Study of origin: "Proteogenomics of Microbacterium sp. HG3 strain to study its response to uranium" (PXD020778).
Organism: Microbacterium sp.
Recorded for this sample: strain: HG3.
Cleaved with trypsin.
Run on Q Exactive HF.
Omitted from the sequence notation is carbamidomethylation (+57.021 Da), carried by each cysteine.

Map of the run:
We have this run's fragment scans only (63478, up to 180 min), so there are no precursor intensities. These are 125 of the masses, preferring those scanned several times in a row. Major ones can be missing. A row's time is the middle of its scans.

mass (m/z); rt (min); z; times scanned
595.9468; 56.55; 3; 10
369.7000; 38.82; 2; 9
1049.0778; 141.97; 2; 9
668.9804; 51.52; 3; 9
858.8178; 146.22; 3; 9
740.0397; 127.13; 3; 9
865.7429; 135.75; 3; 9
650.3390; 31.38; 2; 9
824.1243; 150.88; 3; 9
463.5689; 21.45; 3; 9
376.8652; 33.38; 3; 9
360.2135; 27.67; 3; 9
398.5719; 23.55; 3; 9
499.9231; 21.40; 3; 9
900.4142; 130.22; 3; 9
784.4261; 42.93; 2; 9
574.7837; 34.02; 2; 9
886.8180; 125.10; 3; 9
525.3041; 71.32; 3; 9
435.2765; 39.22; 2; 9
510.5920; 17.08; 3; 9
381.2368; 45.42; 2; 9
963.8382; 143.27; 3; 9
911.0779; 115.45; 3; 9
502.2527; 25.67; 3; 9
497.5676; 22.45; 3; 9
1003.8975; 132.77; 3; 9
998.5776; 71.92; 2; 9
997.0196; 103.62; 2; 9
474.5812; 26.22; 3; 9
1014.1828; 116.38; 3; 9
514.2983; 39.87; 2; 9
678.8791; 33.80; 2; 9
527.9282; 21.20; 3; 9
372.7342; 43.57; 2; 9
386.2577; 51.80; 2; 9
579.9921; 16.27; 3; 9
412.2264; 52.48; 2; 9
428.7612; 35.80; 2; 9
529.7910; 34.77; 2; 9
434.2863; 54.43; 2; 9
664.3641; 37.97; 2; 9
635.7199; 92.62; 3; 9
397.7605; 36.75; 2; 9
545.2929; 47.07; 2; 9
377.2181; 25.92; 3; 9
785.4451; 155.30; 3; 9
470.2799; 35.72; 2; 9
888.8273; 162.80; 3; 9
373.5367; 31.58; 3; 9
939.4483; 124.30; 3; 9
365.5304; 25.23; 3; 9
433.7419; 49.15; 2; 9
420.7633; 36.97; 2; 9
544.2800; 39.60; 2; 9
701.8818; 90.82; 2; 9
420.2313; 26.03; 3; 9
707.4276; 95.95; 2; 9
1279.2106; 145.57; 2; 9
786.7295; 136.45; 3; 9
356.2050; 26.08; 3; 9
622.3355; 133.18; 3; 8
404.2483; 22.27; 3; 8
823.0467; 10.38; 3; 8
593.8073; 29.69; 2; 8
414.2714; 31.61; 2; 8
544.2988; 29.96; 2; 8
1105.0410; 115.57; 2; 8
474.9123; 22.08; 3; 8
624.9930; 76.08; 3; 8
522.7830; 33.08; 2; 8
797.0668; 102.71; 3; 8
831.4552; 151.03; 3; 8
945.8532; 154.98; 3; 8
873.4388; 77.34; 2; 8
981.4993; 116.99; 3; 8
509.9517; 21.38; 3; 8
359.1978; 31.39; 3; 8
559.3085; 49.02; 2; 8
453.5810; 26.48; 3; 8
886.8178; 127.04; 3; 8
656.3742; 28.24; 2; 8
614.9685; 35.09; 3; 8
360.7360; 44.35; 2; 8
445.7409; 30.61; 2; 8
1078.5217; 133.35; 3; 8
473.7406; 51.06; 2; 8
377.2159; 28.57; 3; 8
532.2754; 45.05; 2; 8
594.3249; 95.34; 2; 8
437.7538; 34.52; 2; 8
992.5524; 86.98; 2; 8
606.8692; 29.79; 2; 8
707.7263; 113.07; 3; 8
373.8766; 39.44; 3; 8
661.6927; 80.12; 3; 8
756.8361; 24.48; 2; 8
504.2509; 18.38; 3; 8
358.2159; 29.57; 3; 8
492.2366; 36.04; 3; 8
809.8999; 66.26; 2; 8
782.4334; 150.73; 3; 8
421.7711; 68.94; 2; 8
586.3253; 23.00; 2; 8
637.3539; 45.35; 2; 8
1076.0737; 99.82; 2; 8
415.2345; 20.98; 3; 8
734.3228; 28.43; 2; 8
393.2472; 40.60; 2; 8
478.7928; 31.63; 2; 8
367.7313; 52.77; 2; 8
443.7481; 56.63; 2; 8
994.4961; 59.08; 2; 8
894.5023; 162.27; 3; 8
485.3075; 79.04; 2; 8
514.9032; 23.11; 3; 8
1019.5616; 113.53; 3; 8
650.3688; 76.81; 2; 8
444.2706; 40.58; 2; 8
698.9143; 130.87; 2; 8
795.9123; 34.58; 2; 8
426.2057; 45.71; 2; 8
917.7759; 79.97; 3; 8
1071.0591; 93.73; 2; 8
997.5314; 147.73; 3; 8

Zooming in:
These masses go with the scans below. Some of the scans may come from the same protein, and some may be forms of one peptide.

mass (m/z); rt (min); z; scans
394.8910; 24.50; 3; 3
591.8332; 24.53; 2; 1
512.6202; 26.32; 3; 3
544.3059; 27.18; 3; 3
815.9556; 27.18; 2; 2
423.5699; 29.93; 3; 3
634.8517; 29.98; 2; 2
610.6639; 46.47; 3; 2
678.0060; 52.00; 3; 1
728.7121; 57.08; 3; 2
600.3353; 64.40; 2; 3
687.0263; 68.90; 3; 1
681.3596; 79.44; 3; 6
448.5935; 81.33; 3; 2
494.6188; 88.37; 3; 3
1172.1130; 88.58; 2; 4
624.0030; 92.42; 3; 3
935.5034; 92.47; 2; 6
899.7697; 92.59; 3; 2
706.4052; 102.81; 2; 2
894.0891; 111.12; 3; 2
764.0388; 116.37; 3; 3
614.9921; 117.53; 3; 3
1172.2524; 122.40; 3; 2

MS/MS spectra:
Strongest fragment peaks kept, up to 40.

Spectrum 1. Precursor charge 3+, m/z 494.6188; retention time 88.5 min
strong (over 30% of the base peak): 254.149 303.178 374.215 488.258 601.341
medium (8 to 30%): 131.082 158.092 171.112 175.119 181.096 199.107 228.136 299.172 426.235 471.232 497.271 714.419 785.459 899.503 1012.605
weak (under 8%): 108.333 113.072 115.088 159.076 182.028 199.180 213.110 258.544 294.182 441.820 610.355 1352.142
Potential peptides:
* ASLPTLNALINAGAR (99%)
What each peak is: 175.119 y1+ +R, 303.178 y3+ +GA, 374.215 y4+ +A, 488.258 y5+ +N, 601.341 y6+ +I, 714.419 y7+ +L, 785.459 y8+ +A, 899.503 y9+ +N, 159.076 b2+ +AS, 158.092 y1-NH3+, 471.232 y5-NH3+, 254.149 b3-H2O+, 131.082 a2+, 171.112 int. PT-CO, 181.096 int. PT-H2O, 199.107 int. PT, 228.136 int. LN, 299.172 int. LNA, 426.235 int. PTLN, 497.271 int. PTLNA, 610.355 int. PTLNAL

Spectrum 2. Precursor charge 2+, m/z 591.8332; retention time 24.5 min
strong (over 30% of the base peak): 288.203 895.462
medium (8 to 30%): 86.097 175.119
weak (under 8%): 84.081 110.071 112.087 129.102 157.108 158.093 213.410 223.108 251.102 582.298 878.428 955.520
Potential peptides:
* RAPGAEVVDIR (90%)
What each peak is: 175.119 y1+ +R, 288.203 y2+ +I, 955.520 y9+, 582.298 b6+, 895.462 b9+ +VVD, 157.108 y1-H2O+, 158.093 y1-NH3+, 878.428 b9-NH3+, 86.097 Imm-L/I, 112.087 Imm-R-NH3

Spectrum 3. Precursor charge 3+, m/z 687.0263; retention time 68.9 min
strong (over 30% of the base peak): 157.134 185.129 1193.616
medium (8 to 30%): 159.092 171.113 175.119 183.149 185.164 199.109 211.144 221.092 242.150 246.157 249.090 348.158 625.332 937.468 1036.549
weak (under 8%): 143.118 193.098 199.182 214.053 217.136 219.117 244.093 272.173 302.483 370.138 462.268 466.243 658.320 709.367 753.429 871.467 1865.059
Potential peptides:
* ALGYTM[Oxidation]VLPLDDKYSVTR at M+1 (90%)
What each peak is: 175.119 y1+ +R, 462.268 y4+ +SVT, 625.332 y5+ +Y, 753.429 y6+ +K, 1193.616 y10+, 937.468 y16++, 185.129 b2+ +AL, 242.150 b3+ +G, 157.134 a2+, 143.118 int. LG-CO, 171.113 int. LG, 183.149 int. LP-CO, 193.098 int. GY-CO, 211.144 int. LP, 221.092 int. GY, 249.090 int. TM[Oxidation], 348.158 int. TM[Oxidation]V

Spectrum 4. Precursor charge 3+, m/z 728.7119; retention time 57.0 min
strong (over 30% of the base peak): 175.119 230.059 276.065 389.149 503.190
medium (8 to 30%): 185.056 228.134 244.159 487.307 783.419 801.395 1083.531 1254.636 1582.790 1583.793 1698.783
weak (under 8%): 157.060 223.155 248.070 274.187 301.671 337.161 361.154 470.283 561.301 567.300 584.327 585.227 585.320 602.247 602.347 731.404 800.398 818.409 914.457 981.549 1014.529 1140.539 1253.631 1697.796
Potential peptides:
* CDLNVPLRDGIITDDGRVR (99%)
What each peak is: 175.119 y1+ +R, 274.187 y2+ +V, 487.307 y4+ +GR, 244.159 y4++, 301.671 y5++ +D, 818.409 y7+ +TD, 276.065 b2+ +CD, 389.149 b3+ +L, 503.190 b4+ +N, 1083.531 b9+, 1140.539 b10+ +G, 1253.631 b11+ +I, 1582.790 b14+ +ITD, 1697.796 b15+ +D, 470.283 y4-NH3+, 584.327 y5-H2O+, 800.398 y7-H2O+, 801.395 y7-NH3+, 914.457 y8-NH3+, 783.419 y14-NH3++, 585.227 b5-NH3+, 248.070 a2+, 361.154 a3+, 228.134 int. LN, 1583.793 b14+ iso1

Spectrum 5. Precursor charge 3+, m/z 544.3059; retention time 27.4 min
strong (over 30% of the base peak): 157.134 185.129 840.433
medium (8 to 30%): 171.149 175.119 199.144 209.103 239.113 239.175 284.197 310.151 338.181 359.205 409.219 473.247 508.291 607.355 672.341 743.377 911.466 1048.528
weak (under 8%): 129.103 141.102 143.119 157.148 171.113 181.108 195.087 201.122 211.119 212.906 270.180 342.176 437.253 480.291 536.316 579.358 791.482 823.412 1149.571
Potential peptides:
* LAVVVTHAPAGAANPSR (99%)
What each peak is: 175.119 y1+ +R, 359.205 y3+ +PS, 473.247 y4+ +N, 672.341 y7+ +GAA, 743.377 y8+ +A, 840.433 y9+ +P, 911.466 y10+ +A, 1048.528 y11+ +H, 1149.571 y12+ +T, 185.129 b2+ +LA, 284.197 b3+ +V, 791.482 b8+, 480.291 b10++ +PA, 342.176 y3-NH3+, 823.412 y9-NH3+, 157.134 a2+, 143.119 int. AV-CO, 171.113 int. AV, 171.149 int. VV-CO, 181.108 int. HA-CO, 199.144 int. VV, 201.122 int. VT, 209.103 int. HA, 211.119 int. TH-CO, 239.113 int. TH, 270.180 int. AVV, 310.151 int. THA, 338.181 int. VTH, 409.219 int. VTHA, 437.253 int. VVTH

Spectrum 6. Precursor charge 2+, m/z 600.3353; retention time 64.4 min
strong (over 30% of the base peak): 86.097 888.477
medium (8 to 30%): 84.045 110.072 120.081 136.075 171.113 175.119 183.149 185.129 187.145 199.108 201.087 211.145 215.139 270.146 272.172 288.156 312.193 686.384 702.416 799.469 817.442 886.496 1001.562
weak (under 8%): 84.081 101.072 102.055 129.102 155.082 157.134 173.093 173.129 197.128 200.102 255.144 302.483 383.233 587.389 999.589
Potential peptides:
* TPLADDVLLSR (99%)
What each peak is: 175.119 y1+ +R, 587.389 y5+, 702.416 y6+ +D, 817.442 y7+ +D, 888.477 y8+ +A, 1001.562 y9+ +L, 199.108 b2+ +TP, 312.193 b3+ +L, 383.233 b4+ +A, 171.113 a2+, 157.134 int. LA-CO, 183.149 int. PL-CO, 185.129 int. LA, 211.145 int. PL, 86.097 Imm-L/I
Probably co-isolated: AELSISPDVIR/2 at m/z 600.33, with 201.087 b2+, 686.384 y6+, 799.469 y7+, 886.496 y8+, 999.589 y9+

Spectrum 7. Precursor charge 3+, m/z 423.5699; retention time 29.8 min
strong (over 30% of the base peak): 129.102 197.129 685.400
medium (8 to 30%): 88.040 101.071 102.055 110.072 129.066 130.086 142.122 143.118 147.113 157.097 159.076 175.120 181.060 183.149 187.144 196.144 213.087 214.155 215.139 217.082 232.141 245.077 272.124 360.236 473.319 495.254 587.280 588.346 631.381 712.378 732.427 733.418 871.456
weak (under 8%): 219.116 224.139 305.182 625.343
Potential peptides:
* QIGVDAPDLKGR (99%)
What each peak is: 175.120 y1+ +R, 232.141 y2+ +G, 360.236 y3+ +K, 473.319 y4+ +L, 588.346 y5+ +D, 685.400 y6+ +P, 871.456 y8+ +DA, 224.139 b2-H2O+, 495.254 b5-H2O+, 101.071 a1+, 214.155 a2+, 272.124 int. GVD, 88.040 Imm-D

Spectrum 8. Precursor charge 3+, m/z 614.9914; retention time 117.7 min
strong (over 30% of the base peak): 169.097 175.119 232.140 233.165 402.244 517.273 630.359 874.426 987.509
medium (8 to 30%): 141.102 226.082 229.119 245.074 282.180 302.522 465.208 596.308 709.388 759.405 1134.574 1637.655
Potential peptides:
* ENAPAIIFIDEIDAVGR (99%)
What each peak is: 175.119 y1+ +R, 232.140 y2+ +G, 402.244 y4+ +AV, 517.273 y5+ +D, 630.359 y6+ +I, 759.405 y7+ +E, 874.426 y8+ +D, 987.509 y9+ +I, 1134.574 y10+ +F, 596.308 b6+, 709.388 b7+ +I, 226.082 b2-H2O+, 465.208 b5-H2O+, 141.102 int. AP-CO, 169.097 int. AP, 229.119 int. ID, 282.180 int. PAI

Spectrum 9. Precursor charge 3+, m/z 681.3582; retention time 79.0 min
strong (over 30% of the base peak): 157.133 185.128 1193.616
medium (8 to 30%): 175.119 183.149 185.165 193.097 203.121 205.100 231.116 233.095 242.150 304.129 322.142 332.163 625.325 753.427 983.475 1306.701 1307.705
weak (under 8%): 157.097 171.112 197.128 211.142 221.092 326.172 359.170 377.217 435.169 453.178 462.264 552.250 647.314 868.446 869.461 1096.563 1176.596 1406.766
Potential peptides:
* ALGYTMVLPLDDKYSVTR (99%)
What each peak is: 175.119 y1+ +R, 462.264 y4+ +SVT, 625.325 y5+ +Y, 753.427 y6+ +K, 377.217 y6++, 868.446 y7+ +D, 983.475 y8+ +D, 1096.563 y9+ +L, 1193.616 y10+ +P, 1306.701 y11+ +L, 185.128 b2+ +AL, 242.150 b3+ +G, 1176.596 y10-NH3+, 157.133 a2+, 171.112 int. LG, 183.149 int. LP-CO, 193.097 int. GY-CO, 203.121 int. MV-CO, 205.100 int. TM-CO, 211.142 int. LP, 221.092 int. GY, 231.116 int. MV, 233.095 int. TM, 304.129 int. GYT-H2O, 322.142 int. GYT, 326.172 int. PLD, 332.163 int. TMV, 453.178 int. GYTM, 1307.705 y11+ iso1

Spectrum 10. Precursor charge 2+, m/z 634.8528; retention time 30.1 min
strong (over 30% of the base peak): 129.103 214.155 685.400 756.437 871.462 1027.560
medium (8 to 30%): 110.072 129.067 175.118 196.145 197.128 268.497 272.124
The same neutral mass as scan 7, at another charge and at about the same time. Recurring here: that scan's y1+, y6+ and y8+.
Potential peptides:
* QIGVDAPDLKGR (90%)
What each peak is: 175.118 y1+ +R, 685.400 y6+, 756.437 y7+ +A, 871.462 y8+ +D, 1027.560 y10+ +GV, 214.155 a2+, 272.124 int. GVD

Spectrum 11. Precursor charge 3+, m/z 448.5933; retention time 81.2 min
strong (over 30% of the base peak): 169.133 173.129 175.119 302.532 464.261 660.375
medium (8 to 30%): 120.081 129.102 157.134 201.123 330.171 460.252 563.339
Potential peptides:
* LSELLGAPVAFAR (99%)
What each peak is: 175.119 y1+ +R, 464.261 y4+ +AFA, 563.339 y5+ +V, 660.375 y6+ +P, 201.123 b2+ +LS, 330.171 b3+ +E, 173.129 a2+, 120.081 Imm-F

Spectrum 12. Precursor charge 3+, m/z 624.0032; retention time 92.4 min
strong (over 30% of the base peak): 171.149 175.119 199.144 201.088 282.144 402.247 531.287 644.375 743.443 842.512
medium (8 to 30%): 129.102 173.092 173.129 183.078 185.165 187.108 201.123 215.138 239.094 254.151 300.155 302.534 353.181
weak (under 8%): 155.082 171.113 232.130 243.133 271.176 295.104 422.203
Potential peptides:
* EAVASLEDGGVVVIENLR (90%)
What each peak is: 175.119 y1+ +R, 402.247 y3+ +NL, 531.287 y4+ +E, 644.375 y5+ +I, 743.443 y6+ +V, 842.512 y7+ +V, 201.088 b2+ +EA, 300.155 b3+ +V, 271.176 y2-NH3+, 183.078 b2-H2O+, 282.144 b3-H2O+, 353.181 b4-H2O+, 173.092 a2+, 171.113 int. AV, 171.149 int. VV-CO, 173.129 int. SL-CO, 199.144 int. VV, 201.123 int. SL, 215.138 int. LE-CO, 243.133 int. LE

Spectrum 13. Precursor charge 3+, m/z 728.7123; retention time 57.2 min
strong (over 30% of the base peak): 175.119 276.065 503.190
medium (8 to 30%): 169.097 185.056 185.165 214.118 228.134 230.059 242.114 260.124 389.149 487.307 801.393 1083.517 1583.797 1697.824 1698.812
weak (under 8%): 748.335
The same precursor as scan 4 and at about the same time. Shared peaks include that scan's b2+, b3+, b4+, b9+, b15+, y1+ and y4+.
Potential peptides:
* CDLNVPLRDGIITDDGRVR (90%)
What each peak is: 175.119 y1+ +R, 487.307 y4+ +GRV, 276.065 b2+ +CD, 389.149 b3+ +L, 503.190 b4+ +N, 1083.517 b9+, 1697.824 b15+, 801.393 y7-NH3+, 214.118 int. NV, 228.134 int. LN

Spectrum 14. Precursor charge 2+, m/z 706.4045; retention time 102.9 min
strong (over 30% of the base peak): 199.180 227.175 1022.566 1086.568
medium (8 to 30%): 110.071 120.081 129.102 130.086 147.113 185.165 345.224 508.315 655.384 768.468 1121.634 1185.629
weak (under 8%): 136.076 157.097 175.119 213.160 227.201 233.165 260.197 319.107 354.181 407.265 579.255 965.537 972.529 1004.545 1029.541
Potential peptides:
* ILVGGGM[Oxidation]LFTFLK (99%)
What each peak is: 147.113 y1+ +K, 260.197 y2+ +L, 407.265 y3+ +F, 508.315 y4+ +T, 655.384 y5+ +F, 768.468 y6+ +L, 972.529 y8+ +GM[Oxidation], 1029.541 y9+ +G, 1086.568 y10+ +G, 1185.629 y11+ +V, 227.175 b2+ +IL, 129.102 y1-H2O+, 130.086 y1-NH3+, 1022.566 y10-CH4SO+, 1121.634 y11-CH4SO+, 199.180 a2+, 157.097 int. VG, 185.165 int. LV-CO, 213.160 int. LV, 319.107 int. GGGM[Oxidation], 120.081 Imm-F

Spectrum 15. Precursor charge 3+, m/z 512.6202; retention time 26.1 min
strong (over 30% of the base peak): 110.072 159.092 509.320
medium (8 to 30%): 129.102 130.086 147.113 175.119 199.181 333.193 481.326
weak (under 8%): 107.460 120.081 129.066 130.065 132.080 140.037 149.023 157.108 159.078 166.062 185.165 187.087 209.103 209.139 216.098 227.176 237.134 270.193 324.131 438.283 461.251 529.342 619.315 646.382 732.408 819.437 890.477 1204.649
Potential peptides:
* RIPAAHASLSAGAWK (55%)
* RIPAAHASLASGAWK (35%)
What each peak is (first sequence): 147.113 y1+ +K, 333.193 y2+ +W, 461.251 y4+ +GA, 619.315 y6+ +SA, 732.408 y7+ +L, 819.437 y8+ +S, 890.477 y9+ +A, 270.193 b2+ +RI, 438.283 b4+ +PA, 509.320 b5+ +A, 646.382 b6+ +H, 129.102 y1-H2O+, 130.086 y1-NH3+, 175.119 b3-H2O++, 481.326 a5+, 129.066 int. AG, 159.078 int. AS, 209.103 int. AH, 216.098 int. SAG, 110.072 Imm-H, 159.092 Imm-W

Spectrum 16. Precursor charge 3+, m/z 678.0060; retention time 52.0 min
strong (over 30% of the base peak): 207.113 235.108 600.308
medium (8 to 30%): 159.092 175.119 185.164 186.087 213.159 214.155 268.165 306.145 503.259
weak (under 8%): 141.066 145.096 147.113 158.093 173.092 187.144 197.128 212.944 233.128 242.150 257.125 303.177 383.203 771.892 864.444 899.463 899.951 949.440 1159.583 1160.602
Potential peptides:
* AYANAPERPIWYPGSPSR (90%)
What each peak is: 175.119 y1+ +R, 503.259 y5+, 600.308 y6+ +P, 949.440 y8+ +WY, 1159.583 y10+ +PI, 899.463 y16++, 235.108 b2+ +AY, 306.145 b3+ +A, 158.093 y1-NH3+, 207.113 a2+, 186.087 int. AN, 257.125 int. ANA, 383.203 int. PER, 159.092 Imm-W

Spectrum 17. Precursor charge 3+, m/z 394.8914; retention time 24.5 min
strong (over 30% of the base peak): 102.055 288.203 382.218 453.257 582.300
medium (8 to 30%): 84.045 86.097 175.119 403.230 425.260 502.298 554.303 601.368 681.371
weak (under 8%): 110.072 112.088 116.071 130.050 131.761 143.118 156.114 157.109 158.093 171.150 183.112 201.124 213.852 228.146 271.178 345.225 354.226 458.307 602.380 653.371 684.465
The same neutral mass as scan 2, in a different charge state and at about the same time. Recurring here: that scan's b6+, y1+ and y2+.
Potential peptides:
* RAPGAEVVDIR (99%)
What each peak is: 175.119 y1+ +R, 288.203 y2+ +I, 403.230 y3+ +D, 502.298 y4+ +V, 601.368 y5+ +V, 228.146 b2+ +RA, 382.218 b4+ +PG, 453.257 b5+ +A, 582.300 b6+ +E, 681.371 b7+ +V, 157.109 y1-H2O+, 158.093 y1-NH3+, 271.178 y2-NH3+, 354.226 a4+, 425.260 a5+, 554.303 a6+, 653.371 a7+, 84.045 Imm-E-H2O, 86.097 Imm-L/I, 102.055 Imm-E, 112.088 Imm-R-NH3

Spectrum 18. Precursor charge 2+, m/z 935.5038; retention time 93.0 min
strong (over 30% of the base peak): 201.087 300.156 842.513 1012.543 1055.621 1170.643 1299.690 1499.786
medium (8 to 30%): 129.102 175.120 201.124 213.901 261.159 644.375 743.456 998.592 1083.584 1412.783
The same neutral mass as scan 12, in a different charge state. Recurring here: scan 12's b2+, b3+, y1+, y5+ and y7+.
Potential peptides:
* EAVASLEDGGVVVIENLR (99%)
What each peak is: 175.120 y1+ +R, 644.375 y5+, 842.513 y7+ +VV, 998.592 y9+ +GV, 1055.621 y10+ +G, 1170.643 y11+ +D, 1299.690 y12+ +E, 1412.783 y13+ +L, 1499.786 y14+ +S, 201.087 b2+ +EA, 300.156 b3+ +V, 201.124 int. SL

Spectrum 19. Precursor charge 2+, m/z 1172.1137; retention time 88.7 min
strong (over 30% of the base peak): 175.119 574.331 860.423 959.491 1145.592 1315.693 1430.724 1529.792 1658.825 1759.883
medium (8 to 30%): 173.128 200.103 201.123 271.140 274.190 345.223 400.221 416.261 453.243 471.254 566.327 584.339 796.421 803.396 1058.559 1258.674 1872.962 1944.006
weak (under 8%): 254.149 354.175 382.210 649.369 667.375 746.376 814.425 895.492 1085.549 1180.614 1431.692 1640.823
Potential peptides:
* TVAQALTEVDGLSVVGGGDSAAAVR (99%)
What each peak is: 175.119 y1+ +R, 274.190 y2+ +V, 345.223 y3+ +A, 416.261 y4+ +A, 574.331 y6+ +SA, 746.376 y8+ +GD, 803.396 y9+ +G, 860.423 y10+ +G, 959.491 y11+ +V, 1058.559 y12+ +V, 1145.592 y13+ +S, 1258.674 y14+ +L, 1315.693 y15+ +G, 1430.724 y16+ +D, 1529.792 y17+ +V, 1658.825 y18+ +E, 1759.883 y19+ +T, 1872.962 y20+ +L, 1944.006 y21+ +A, 201.123 b2+ +TV, 400.221 b4+ +AQ, 471.254 b5+ +A, 584.339 b6+ +L, 814.425 b8+ +TE, 1085.549 b11+ +VDG, 1640.823 y18-H2O+, 254.149 b3-H2O+, 382.210 b4-H2O+, 453.243 b5-H2O+, 566.327 b6-H2O+, 667.375 b7-H2O+, 796.421 b8-H2O+, 895.492 b9-H2O+, 1180.614 b12-H2O+, 173.128 a2+, 200.103 int. AQ, 271.140 int. AQA

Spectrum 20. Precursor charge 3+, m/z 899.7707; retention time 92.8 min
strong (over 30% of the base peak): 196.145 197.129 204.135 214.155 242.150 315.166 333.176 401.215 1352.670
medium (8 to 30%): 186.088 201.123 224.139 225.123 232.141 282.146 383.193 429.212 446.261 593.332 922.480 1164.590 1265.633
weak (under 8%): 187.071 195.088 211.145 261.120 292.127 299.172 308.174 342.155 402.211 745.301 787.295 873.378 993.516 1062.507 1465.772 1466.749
Potential peptides:
* QLGFSDDQFGHISTGGGASLEFLEGK (90%)
What each peak is: 204.135 y2+ +GK, 333.176 y3+ +E, 446.261 y4+ +L, 593.332 y5+ +F, 922.480 y8+ +SLE, 993.516 y9+ +A, 1164.590 y12+ +GGG, 1265.633 y13+ +T, 1352.670 y14+ +S, 1465.772 y15+ +I, 242.150 b2+ +QL, 299.172 b3+ +G, 315.166 y3-H2O+, 224.139 b2-H2O+, 225.123 b2-NH3+, 282.146 b3-NH3+, 429.212 b4-NH3+, 873.378 b8-H2O+, 214.155 a2+, 186.088 int. GGA, 187.071 int. EG, 195.088 int. GH, 201.123 int. IS, 292.127 int. GFS, 308.174 int. GHI, 342.155 int. FGH

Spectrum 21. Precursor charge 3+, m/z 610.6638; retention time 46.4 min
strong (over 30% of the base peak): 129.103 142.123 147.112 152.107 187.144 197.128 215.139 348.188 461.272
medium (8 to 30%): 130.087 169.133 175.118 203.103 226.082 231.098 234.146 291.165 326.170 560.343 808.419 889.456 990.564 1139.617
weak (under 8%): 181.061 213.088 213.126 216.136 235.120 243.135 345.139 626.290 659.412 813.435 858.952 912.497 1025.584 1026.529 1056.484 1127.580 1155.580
Potential peptides:
* LTENPERPYAVVLGGSK (99%)
What each peak is: 147.112 y1+ +K, 234.146 y2+ +S, 291.165 y3+ +G, 348.188 y4+ +G, 461.272 y5+ +L, 560.343 y6+ +V, 659.412 y7+ +V, 990.564 y10+ +PYA, 808.419 y15++, 858.952 y16++ +T, 215.139 b2+ +LT, 129.103 y1-H2O+, 130.087 y1-NH3+, 216.136 y2-H2O+, 197.128 b2-H2O+, 326.170 b3-H2O+, 187.144 a2+, 203.103 int. TE-CO, 213.088 int. TE-H2O, 231.098 int. TE, 345.139 int. TEN

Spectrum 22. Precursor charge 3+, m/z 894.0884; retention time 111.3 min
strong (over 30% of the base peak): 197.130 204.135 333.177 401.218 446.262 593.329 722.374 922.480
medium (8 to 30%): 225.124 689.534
Against scan 20, this peptide measures about 17.05 Da lighter. The peaks in common include that scan's y2+, y3+, y4+, y5+ and y8+.
Potential peptides:
* [Gln->pyro-Glu]-QLGFSDDQFGHISTGGGASLEFLEGK (90%)
What each peak is: 204.135 y2+ +GK, 333.177 y3+ +E, 446.262 y4+ +L, 593.329 y5+ +F, 722.374 y6+ +E, 922.480 y8+ +SL, 225.124 b2+ +[Gln->pyro-Glu]-QL, 197.130 a2+

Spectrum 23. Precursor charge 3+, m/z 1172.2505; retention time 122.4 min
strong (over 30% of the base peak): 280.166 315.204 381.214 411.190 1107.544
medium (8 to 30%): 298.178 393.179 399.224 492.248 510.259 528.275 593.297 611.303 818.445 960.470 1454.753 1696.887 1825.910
Potential peptides:
* ETPTVTFADVAGADEAIEELHEIKEFLQDPAK at M+1 (60%)
* something unlisted (40%)
What each peak is: 315.204 y3+ +PAK, 818.445 y7+, 1454.753 y12+, 1696.887 y14+ +EL, 1825.910 y15+ +E, 528.275 b5+, 298.178 y3-NH3+, 411.190 b4-H2O+, 510.259 b5-H2O+, 611.303 b6-H2O+, 399.224 int. TPTV

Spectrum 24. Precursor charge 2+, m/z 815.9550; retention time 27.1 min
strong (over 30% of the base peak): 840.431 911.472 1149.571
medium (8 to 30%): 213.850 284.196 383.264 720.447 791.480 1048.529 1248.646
The same neutral mass as scan 5, in a different charge state and at about the same time. Shared peaks include scan 5's b3+, b8+, y9+, y10+, y11+ and y12+.
Potential peptides:
* LAVVVTHAPAGAANPSR (90%)
What each peak is: 840.431 y9+, 911.472 y10+ +A, 1048.529 y11+ +H, 1149.571 y12+ +T, 1248.646 y13+ +V, 284.196 b3+ +LAV, 383.264 b4+ +V, 720.447 b7+ +VTH, 791.480 b8+ +A

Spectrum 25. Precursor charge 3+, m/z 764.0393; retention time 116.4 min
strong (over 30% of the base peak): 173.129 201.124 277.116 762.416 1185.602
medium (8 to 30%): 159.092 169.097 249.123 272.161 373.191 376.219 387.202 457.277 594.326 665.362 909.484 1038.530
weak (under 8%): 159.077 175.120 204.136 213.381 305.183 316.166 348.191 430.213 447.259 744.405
Potential peptides:
* TVFWNGPM[Oxidation]GVFEFPAFAAGTK (99%)
What each peak is: 305.183 y3+ +GTK, 376.219 y4+ +A, 447.259 y5+ +A, 594.326 y6+ +F, 665.362 y7+ +A, 762.416 y8+ +P, 909.484 y9+ +F, 1038.530 y10+ +E, 1185.602 y11+ +F, 201.124 b2+ +TV, 348.191 b3+ +F, 744.405 y8-H2O+, 173.129 a2+, 159.077 int. GT, 169.097 int. PA, 249.123 int. FE-CO, 277.116 int. FE, 316.166 int. FPA, 387.202 int. PAFA, 159.092 Imm-W

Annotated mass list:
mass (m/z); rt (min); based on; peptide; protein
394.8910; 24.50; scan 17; RAPGAEVVDIR; -
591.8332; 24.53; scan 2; RAPGAEVVDIR; -
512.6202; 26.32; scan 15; RIPAAHASLSAGAWK (uncertain); serA, if the peptide is right
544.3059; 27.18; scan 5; LAVVVTHAPAGAANPSR; -
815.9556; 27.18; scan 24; LAVVVTHAPAGAANPSR; -
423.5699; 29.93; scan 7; QIGVDAPDLKGR; ftsH
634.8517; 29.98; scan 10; QIGVDAPDLKGR; ftsH
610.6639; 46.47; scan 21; LTENPERPYAVVLGGSK; pgk
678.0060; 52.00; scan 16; AYANAPERPIWYPGSPSR; -
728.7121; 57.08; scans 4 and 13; CDLNVPLRDGIITDDGRVR; pgk
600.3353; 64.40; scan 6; TPLADDVLLSR; -
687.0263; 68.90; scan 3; ALGYTM[Oxidation]VLPLDDKYSVTR at M+1; ftsH
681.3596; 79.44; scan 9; ALGYTMVLPLDDKYSVTR; ftsH
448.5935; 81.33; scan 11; LSELLGAPVAFAR; pgk
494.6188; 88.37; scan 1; ASLPTLNALINAGAR; pgk
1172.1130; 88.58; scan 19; TVAQALTEVDGLSVVGGGDSAAAVR; pgk
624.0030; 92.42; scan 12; EAVASLEDGGVVVIENLR; pgk
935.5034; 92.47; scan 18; EAVASLEDGGVVVIENLR; pgk
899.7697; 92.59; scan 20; QLGFSDDQFGHISTGGGASLEFLEGK; pgk
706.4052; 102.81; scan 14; ILVGGGM[Oxidation]LFTFLK; pgk
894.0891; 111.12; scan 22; [Gln->pyro-Glu]-QLGFSDDQFGHISTGGGASLEFLEGK; pgk
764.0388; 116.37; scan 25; TVFWNGPM[Oxidation]GVFEFPAFAAGTK; pgk
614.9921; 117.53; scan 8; ENAPAIIFIDEIDAVGR; ftsH
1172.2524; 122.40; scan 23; ETPTVTFADVAGADEAIEELHEIKEFLQDPAK at M+1 (uncertain); ftsH, if the peptide is right

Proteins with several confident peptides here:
- Scans 1, 4, 11, 12, 13, 14, 18, 19, 20, 21, 22 and 25: 9 peptides of Phosphoglycerate kinase (pgk, A0AAD3X5J6, Microbacterium maritypicum). These scans cover residues 21-54, 81-93, 102-119, 186-202, 220-232 and 322-393 of its 404 residues.
- Scans 3, 7, 8, 9 and 10: 3 peptides of ATP-dependent zinc metalloprotease FtsH (ftsH, A0ACD4B7K3, Microbacterium maritypicum). These scans cover residues 254-270, 328-339 and 454-471 of its 666 residues. Scan 23 may belong here too.